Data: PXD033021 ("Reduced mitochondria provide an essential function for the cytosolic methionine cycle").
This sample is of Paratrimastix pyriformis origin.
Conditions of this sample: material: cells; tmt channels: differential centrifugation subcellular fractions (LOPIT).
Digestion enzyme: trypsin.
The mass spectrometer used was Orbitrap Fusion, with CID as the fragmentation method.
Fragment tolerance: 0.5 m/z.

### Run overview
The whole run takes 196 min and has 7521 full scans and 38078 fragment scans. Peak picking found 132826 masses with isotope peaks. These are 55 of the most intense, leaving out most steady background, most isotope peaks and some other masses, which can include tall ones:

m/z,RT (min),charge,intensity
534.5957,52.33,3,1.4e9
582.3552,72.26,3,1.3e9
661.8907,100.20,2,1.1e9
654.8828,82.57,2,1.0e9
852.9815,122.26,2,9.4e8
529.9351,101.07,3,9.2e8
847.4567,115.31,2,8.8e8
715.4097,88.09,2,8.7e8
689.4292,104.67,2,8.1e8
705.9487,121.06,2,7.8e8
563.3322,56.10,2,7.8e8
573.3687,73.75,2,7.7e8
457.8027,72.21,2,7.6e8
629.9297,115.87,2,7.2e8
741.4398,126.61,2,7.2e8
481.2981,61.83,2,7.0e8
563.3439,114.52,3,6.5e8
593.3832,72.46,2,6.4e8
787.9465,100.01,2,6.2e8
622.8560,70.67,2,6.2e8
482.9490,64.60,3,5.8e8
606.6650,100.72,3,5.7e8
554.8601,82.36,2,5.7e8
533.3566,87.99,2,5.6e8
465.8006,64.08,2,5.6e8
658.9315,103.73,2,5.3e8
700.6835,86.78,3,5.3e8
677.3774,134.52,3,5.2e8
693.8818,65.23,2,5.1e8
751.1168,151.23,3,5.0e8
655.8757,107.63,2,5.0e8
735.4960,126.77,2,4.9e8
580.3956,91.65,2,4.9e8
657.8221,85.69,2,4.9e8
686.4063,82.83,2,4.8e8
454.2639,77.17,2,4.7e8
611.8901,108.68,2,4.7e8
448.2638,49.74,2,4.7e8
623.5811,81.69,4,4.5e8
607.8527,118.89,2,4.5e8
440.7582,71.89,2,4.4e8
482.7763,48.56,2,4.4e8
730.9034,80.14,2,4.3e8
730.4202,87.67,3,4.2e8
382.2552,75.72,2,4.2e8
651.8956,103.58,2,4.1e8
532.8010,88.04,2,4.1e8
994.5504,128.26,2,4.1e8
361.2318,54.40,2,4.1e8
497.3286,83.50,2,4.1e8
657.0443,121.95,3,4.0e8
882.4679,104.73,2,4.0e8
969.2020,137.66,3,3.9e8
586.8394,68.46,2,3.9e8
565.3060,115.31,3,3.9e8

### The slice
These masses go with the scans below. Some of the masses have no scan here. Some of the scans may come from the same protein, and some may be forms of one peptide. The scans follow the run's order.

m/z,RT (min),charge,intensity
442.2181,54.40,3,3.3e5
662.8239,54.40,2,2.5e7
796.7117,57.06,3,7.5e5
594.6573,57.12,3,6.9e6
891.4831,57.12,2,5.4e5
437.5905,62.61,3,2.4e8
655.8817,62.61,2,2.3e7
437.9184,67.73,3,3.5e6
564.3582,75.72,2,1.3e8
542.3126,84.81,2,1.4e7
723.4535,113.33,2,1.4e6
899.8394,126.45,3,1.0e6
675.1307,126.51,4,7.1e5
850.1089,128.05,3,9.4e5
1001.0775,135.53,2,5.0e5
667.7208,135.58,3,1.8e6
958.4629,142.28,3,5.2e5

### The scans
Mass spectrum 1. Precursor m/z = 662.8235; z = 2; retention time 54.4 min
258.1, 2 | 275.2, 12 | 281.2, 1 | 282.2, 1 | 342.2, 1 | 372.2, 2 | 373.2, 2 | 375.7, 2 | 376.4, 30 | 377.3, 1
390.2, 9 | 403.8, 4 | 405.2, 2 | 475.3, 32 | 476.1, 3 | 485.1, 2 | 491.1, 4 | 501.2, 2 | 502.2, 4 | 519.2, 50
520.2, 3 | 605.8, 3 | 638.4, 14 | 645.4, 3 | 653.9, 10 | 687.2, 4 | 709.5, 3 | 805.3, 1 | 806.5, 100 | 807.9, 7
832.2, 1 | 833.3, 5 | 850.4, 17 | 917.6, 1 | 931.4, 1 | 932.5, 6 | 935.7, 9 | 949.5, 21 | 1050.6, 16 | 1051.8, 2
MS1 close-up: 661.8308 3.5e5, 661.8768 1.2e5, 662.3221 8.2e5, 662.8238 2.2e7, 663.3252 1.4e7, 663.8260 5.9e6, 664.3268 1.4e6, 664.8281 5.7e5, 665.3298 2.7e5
Identified fragments:
y1: 376.4
y2: 475.3
y3: 638.4
y4: 709.5
y5: 806.5
y5 2+: 403.8
y6: 935.7
y7: 1050.6
y8 2+: 605.8
b2: 275.2
b3: 390.2
b4: 519.2
b6: 687.2
b7: 850.4
b8: 949.5
y6-H2O: 917.6
b2-NH3: 258.1
b3-H2O: 372.2
b4-H2O: 501.2
b4-NH3: 502.2
b7-NH3: 833.3
b8-H2O: 931.4
b8-NH3: 932.5
a4: 491.1
precursor-H2O 2+: 653.9
y1 isotope: 377.3
y2 isotope: 476.1
b4 isotope: 520.2
y7 isotope: 1051.8
Candidates:
- NC(+57.02)DEPAYVK(+229.16), near certain

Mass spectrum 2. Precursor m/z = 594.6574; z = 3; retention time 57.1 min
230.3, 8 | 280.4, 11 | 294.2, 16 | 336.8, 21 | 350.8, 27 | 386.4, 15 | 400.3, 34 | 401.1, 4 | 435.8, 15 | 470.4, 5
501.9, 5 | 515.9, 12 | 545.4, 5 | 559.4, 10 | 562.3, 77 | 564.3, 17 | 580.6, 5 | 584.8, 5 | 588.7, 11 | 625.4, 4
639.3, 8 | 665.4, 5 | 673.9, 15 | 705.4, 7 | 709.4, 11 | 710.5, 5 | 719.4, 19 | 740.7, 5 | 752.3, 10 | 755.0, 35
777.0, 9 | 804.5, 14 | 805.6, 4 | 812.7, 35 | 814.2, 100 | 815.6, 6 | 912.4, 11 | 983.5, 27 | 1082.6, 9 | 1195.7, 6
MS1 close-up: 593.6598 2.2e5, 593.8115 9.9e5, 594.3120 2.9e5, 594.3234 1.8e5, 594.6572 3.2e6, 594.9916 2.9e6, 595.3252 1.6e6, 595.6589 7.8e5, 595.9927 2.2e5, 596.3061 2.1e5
Identified fragments:
y5: 665.4
y6: 752.3
y7: 912.4
y8: 983.5
y9: 1082.6
y10: 1195.7
b1 2+: 294.2
b2 2+: 350.8
b3 2+: 400.3
b4 2+: 435.8
b5 2+: 515.9
b7 2+: 639.3
b8 2+: 719.4
b9 2+: 755.0
b10 2+: 804.5
b6 2+ or a1: 559.4
precursor-H2O 3+: 588.7
Candidates:
- (+229.16)-K(+229.16)IVAC(+57.02)SC(+57.02)C(+57.02)AVR, near certain

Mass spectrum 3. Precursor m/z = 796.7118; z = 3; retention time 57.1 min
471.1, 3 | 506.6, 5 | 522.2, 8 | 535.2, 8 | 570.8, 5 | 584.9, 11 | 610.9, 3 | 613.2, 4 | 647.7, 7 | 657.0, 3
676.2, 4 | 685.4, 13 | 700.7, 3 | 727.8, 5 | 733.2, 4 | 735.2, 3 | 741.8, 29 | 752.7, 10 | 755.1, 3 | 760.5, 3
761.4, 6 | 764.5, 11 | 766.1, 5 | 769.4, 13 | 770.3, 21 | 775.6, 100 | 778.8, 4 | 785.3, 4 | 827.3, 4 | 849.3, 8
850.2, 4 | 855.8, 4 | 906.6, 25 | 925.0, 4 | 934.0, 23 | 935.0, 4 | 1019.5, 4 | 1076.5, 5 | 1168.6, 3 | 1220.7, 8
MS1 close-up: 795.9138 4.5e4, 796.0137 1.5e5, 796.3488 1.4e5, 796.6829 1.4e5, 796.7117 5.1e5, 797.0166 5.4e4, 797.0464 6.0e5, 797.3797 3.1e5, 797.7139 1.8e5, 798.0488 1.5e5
Identified fragments:
y4: 522.2
y6: 735.2
y8: 849.3
y9: 906.6
y10: 1019.5
y11: 1076.5
y13: 1220.7
y13 2+: 610.9
b8 2+: 535.2
b9: 1168.6
b9 2+: 584.9
b11 2+: 657.0
b12 2+: 685.4
b13 2+: 741.8
b14 2+: 770.3
b17 2+: 855.8
b18 2+: 934.0
b21 3+: 752.7
y8 isotope: 850.2
Candidates:
- (+229.16)-HTPM(+15.99)DNAGVGSGIGGGGRPEYN, near certain

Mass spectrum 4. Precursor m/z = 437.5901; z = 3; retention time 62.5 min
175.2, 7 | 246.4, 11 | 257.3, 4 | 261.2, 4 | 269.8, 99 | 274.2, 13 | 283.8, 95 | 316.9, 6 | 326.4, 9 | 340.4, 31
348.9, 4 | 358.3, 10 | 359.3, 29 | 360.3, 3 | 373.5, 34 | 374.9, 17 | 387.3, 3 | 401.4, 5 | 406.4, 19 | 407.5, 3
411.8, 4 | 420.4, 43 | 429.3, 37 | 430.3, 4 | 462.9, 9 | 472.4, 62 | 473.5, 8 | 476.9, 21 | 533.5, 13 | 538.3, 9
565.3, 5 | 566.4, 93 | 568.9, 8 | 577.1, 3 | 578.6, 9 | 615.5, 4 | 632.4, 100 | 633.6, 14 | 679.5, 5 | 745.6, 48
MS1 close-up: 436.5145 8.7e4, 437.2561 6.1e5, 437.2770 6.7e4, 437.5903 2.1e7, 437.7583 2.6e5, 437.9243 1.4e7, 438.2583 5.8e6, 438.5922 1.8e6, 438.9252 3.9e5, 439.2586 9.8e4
Identified fragments:
y1: 175.2
y2: 246.4
y3: 359.3
y4: 472.4
y5: 632.4
y5 2+: 316.9
y6: 745.6
y6 2+: 373.5
b1: 358.3
b2: 429.3
b3: 566.4
b3 2+: 283.8
b4: 679.5
b4 2+: 340.4
b5 2+: 420.4
b6 2+: 476.9
b7 2+: 533.5
b8 2+: 568.9
y5-NH3: 615.5
a2: 401.4
y3 isotope: 360.3
b2 isotope: 430.3
y4 isotope: 473.5
Candidates:
- (+229.16)-QAHLC(+57.02)ILAR, near certain

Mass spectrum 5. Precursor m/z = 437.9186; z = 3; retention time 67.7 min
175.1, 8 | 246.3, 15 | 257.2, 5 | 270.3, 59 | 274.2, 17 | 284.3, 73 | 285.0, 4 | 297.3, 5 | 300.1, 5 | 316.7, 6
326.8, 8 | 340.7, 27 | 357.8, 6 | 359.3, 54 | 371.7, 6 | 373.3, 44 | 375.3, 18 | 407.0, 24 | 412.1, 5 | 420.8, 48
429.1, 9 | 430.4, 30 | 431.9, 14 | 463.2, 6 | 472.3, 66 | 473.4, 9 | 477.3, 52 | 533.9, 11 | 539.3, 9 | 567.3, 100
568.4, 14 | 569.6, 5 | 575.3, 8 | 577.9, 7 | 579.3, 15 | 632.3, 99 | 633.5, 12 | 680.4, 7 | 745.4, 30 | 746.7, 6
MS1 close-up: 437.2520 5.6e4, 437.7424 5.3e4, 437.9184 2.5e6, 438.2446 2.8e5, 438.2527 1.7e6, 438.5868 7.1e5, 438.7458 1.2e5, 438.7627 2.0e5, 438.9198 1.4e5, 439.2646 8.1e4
Against scan 4, the neutral mass is about 0.99 Da heavier. Shared peaks include scan 4's y1, y2, y3, y4, y5, y5 2+, y6 and y6 2+.
Identified fragments:
y1: 175.1
y2: 246.3
y3: 359.3
y4: 472.3
y5: 632.3
y5 2+: 316.7
y6: 745.4
y6 2+: 373.3
b2: 430.4
b3: 567.3
b3 2+: 284.3
b4: 680.4
b4 2+: 340.7
b5 2+: 420.8
b7 2+: 533.9
a3: 539.3
y8 2+ or b6 2+: 477.3
y4 isotope: 473.4
b3 isotope: 568.4
y5 isotope: 633.5
Candidates:
- (+229.16)-Q(+0.98)AHLC(+57.02)ILAR, near certain

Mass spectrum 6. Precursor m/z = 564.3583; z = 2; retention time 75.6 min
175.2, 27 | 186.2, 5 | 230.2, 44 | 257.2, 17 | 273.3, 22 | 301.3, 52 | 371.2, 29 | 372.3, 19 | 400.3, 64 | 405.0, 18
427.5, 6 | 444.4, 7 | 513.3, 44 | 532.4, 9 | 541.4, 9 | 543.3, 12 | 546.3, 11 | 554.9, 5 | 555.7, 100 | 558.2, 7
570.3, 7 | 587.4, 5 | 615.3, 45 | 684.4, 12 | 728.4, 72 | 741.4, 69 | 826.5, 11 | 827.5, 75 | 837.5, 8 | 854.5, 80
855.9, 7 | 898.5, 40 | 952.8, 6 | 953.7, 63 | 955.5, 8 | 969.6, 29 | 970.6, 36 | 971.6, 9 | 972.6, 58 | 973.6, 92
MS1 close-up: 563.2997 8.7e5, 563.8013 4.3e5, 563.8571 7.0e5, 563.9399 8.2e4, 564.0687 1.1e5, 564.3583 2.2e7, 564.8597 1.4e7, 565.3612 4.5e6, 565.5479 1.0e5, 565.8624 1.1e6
Identified fragments:
y1: 175.2
y4: 444.4
y5: 558.2
y6: 615.3
y7: 728.4
y8: 827.5
b1: 301.3
b2: 400.3
b3: 513.3
b4: 570.3
b5: 684.4
b6: 741.4
b7: 854.5
y2-NH3: 257.2
y5-NH3: 541.4
b7-NH3: 837.5
a1: 273.3
a7: 826.5
precursor-H2O 2+: 555.7
Candidates:
- (+229.16)-AVIGNGIVR, near certain

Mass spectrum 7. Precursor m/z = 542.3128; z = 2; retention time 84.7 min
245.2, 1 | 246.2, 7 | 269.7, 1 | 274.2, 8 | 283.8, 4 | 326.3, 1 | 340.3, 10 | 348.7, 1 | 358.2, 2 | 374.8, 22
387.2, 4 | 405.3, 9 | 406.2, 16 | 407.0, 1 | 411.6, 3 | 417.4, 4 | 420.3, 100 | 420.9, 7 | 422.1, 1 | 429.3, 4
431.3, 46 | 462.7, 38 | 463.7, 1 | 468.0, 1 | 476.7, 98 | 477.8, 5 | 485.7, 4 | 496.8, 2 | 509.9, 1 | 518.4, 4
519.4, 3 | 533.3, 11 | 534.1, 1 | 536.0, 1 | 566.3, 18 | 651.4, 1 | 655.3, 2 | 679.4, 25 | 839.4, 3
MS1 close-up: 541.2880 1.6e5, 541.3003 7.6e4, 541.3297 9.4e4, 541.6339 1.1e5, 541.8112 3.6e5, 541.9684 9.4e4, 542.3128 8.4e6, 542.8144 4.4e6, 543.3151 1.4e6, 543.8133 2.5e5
Against scan 4, this peptide measures about 227.14 Da lighter. The peaks in common include that scan's b1, b2, b3, b4, b4 2+, b5 2+ and b6 2+. Moved by the same mass: scan 4's y4 to 245.2 (y2 here), y5 to 405.3 (y3 here), y6 to 518.4 (y4 here).
Identified fragments:
y2: 245.2
y3: 405.3
y4: 518.4
b1: 358.2
b2: 429.3
b3: 566.3
b4: 679.4
b4 2+: 340.3
b5: 839.4
b5 2+: 420.3
b6 2+: 476.7
y3-H2O: 387.2
precursor-H2O 2+: 533.3
Candidates:
- (+229.16)-QAHLC(+57.02)IL, near certain

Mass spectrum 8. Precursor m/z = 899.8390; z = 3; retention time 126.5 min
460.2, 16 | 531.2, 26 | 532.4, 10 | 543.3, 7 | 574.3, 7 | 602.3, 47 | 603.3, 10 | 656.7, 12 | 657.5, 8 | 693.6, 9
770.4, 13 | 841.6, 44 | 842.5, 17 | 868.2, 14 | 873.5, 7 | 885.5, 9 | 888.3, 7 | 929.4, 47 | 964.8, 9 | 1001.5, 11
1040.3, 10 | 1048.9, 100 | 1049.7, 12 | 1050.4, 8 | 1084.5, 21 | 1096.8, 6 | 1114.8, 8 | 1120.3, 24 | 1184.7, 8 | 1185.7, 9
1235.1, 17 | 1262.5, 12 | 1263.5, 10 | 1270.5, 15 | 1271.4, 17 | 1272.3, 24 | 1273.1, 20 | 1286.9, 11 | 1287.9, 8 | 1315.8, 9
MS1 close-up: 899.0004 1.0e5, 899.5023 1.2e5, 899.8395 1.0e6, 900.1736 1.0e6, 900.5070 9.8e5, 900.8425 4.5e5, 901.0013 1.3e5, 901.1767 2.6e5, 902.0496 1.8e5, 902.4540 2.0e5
Identified fragments:
y2: 532.4
y5: 873.5
y6: 1001.5
y7: 1114.8
y8: 1185.7
y9: 1286.9
y10 2+: 693.6
y14 2+: 929.4
y15 2+: 964.8
y17 2+: 1048.9
y18 2+: 1084.5
b2: 460.2
b3: 531.2
b4: 602.3
b6: 770.4
b7: 841.6
b11 2+: 656.7
b20 2+: 1262.5
y7-H2O: 1096.8
a4: 574.3
b4 isotope: 603.3
b7 isotope: 842.5
y9 isotope: 1287.9
Candidates:
- (+229.16)-TEAAPAAPMNEVTALQEVLK(+229.16)R, near certain

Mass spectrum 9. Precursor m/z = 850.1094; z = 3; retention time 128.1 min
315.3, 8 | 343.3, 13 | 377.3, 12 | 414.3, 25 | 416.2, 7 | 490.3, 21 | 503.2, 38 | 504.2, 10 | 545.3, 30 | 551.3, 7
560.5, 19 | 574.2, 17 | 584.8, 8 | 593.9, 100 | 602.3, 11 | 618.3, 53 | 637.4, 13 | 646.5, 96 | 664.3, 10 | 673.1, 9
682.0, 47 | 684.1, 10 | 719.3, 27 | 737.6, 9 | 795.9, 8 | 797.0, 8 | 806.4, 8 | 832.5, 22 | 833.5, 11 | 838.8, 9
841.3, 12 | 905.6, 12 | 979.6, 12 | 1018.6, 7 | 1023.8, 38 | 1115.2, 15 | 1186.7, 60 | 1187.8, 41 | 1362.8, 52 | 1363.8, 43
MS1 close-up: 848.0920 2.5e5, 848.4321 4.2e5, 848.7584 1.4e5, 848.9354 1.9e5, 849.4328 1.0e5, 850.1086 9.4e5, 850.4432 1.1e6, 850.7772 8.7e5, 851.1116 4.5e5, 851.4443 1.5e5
Identified fragments:
y3: 416.2
y4: 503.2
y5: 574.2
y10 2+: 545.3
y11: 1186.7
y11 2+: 593.9
b1: 343.3
b3: 618.3
b4: 719.3
b6: 905.6
b7: 1018.6
b8 2+: 560.5
b10 2+: 646.5
b11: 1362.8
b11 2+: 682.0
b18 2+: 1023.8
y11-H2O 2+: 584.8
b11-H2O 2+: 673.1
a1: 315.3
y4 isotope: 504.2
b11 isotope: 1363.8
Candidates:
- (+229.16)-LQFTGELTDGAPGEESLASIQR, very likely

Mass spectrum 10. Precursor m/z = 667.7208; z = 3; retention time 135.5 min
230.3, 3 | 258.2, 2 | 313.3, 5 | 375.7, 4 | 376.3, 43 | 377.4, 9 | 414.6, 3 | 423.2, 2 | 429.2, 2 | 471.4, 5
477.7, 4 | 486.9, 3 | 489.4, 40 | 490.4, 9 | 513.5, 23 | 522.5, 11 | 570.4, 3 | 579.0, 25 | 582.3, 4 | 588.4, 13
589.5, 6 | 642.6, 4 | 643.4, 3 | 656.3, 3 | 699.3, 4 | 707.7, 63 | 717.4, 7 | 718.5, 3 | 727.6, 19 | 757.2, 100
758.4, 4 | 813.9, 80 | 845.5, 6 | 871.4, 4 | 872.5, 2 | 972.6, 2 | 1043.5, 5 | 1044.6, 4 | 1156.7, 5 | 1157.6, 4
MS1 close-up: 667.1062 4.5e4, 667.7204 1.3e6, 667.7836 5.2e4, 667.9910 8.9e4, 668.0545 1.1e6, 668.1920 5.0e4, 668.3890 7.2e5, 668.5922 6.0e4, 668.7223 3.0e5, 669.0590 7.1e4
Identified fragments:
y1: 376.3
y2: 489.4
y3: 588.4
y4: 717.4
y5: 845.5
b4: 643.4
b6: 871.4
b7: 972.6
b7 2+: 486.9
b8: 1043.5
b8 2+: 522.5
b9: 1156.7
b9 2+: 579.0
b11 2+: 707.7
b12 2+: 757.2
b13 2+: 813.9
y2-H2O: 471.4
b7-H2O 2+: 477.7
b8-H2O 2+: 513.5
y1 isotope: 377.4
y2 isotope: 490.4
y3 isotope: 589.5
y4 isotope: 718.5
b6 isotope: 872.5
b8 isotope: 1044.6
b9 isotope: 1157.6
Candidates:
- (+229.16)-APMNEVTALQEVLK(+229.16), near certain

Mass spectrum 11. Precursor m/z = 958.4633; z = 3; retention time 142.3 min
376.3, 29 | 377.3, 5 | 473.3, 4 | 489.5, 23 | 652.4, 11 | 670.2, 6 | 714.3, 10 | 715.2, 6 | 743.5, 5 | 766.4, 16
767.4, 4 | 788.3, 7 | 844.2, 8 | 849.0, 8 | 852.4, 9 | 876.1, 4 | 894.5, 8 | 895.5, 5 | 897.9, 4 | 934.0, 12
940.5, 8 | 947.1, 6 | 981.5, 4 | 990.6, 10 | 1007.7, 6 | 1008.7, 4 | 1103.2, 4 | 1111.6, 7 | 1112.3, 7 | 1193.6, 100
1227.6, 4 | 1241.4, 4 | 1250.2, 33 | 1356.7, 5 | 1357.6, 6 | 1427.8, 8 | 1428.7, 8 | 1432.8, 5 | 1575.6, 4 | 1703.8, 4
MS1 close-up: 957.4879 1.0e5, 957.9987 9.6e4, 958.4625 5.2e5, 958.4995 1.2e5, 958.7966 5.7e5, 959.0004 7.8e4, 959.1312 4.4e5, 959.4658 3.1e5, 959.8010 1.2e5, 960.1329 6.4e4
Identified fragments:
y1: 376.3
y2: 489.5
y3: 652.4
y4: 766.4
y5: 894.5
y6: 1007.7
b8: 1227.6
b9: 1356.7
b10: 1427.8
b10 2+: 714.3
b11 2+: 788.3
b12: 1703.8
b12 2+: 852.4
b13 2+: 934.0
b16 2+: 1111.6
b14-H2O 2+: 981.5
b14 2+ or y6-NH3: 990.6
y1 isotope: 377.3
y4 isotope: 767.4
y5 isotope: 895.5
y6 isotope: 1008.7
b10 isotope: 1428.7
Candidates:
- (+229.16)-DYC(+57.02)TQDNTEAFEYLQNYIK(+229.16), near certain

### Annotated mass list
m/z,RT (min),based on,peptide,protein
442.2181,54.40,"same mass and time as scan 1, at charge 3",NC(+57.02)DEPAYVK(+229.16),40S ribosomal protein S12 (A0ABQ8UL29)
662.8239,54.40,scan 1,NC(+57.02)DEPAYVK(+229.16),40S ribosomal protein S12 (A0ABQ8UL29)
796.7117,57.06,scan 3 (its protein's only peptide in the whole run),(+229.16)-HTPM(+15.99)DNAGVGSGIGGGGRPEYN,RRM domain-containing protein (A0ABQ8U8U7) (rests on one peptide)
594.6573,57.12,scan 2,(+229.16)-K(+229.16)IVAC(+57.02)SC(+57.02)C(+57.02)AVR,40S ribosomal protein S12 (A0ABQ8UL29)
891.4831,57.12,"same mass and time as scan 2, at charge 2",(+229.16)-K(+229.16)IVAC(+57.02)SC(+57.02)C(+57.02)AVR,40S ribosomal protein S12 (A0ABQ8UL29)
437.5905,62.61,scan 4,(+229.16)-QAHLC(+57.02)ILAR,40S ribosomal protein S12 (A0ABQ8UL29)
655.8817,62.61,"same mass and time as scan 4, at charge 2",(+229.16)-QAHLC(+57.02)ILAR,40S ribosomal protein S12 (A0ABQ8UL29)
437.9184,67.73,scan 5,(+229.16)-Q(+0.98)AHLC(+57.02)ILAR,40S ribosomal protein S12 (A0ABQ8UL29)
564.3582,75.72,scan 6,(+229.16)-AVIGNGIVR,40S ribosomal protein S12 (A0ABQ8UL29)
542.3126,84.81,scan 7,(+229.16)-QAHLC(+57.02)IL,40S ribosomal protein S12 (A0ABQ8UL29)
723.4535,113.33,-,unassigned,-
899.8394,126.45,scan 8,(+229.16)-TEAAPAAPMNEVTALQEVLK(+229.16)R,40S ribosomal protein S12 (A0ABQ8UL29)
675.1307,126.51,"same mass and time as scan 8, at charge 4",(+229.16)-TEAAPAAPMNEVTALQEVLK(+229.16)R,40S ribosomal protein S12 (A0ABQ8UL29)
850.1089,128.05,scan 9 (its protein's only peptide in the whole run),(+229.16)-LQFTGELTDGAPGEESLASIQR,EF-hand domain-containing protein (A0ABQ8UUU8) (rests on one peptide)
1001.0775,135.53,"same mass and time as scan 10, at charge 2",(+229.16)-APMNEVTALQEVLK(+229.16),40S ribosomal protein S12 (A0ABQ8UL29)
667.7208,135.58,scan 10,(+229.16)-APMNEVTALQEVLK(+229.16),40S ribosomal protein S12 (A0ABQ8UL29)
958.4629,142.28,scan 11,(+229.16)-DYC(+57.02)TQDNTEAFEYLQNYIK(+229.16),40S ribosomal protein S12 (A0ABQ8UL29)

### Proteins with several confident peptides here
- Scans 1, 2, 4, 5, 6, 7, 8, 10 and 11: 8 peptides of 40S ribosomal protein S12 (PAPYR_5805, A0ABQ8UL29). These scans cover residues 261-290, 303-320 and 359-388 of its 393 residues.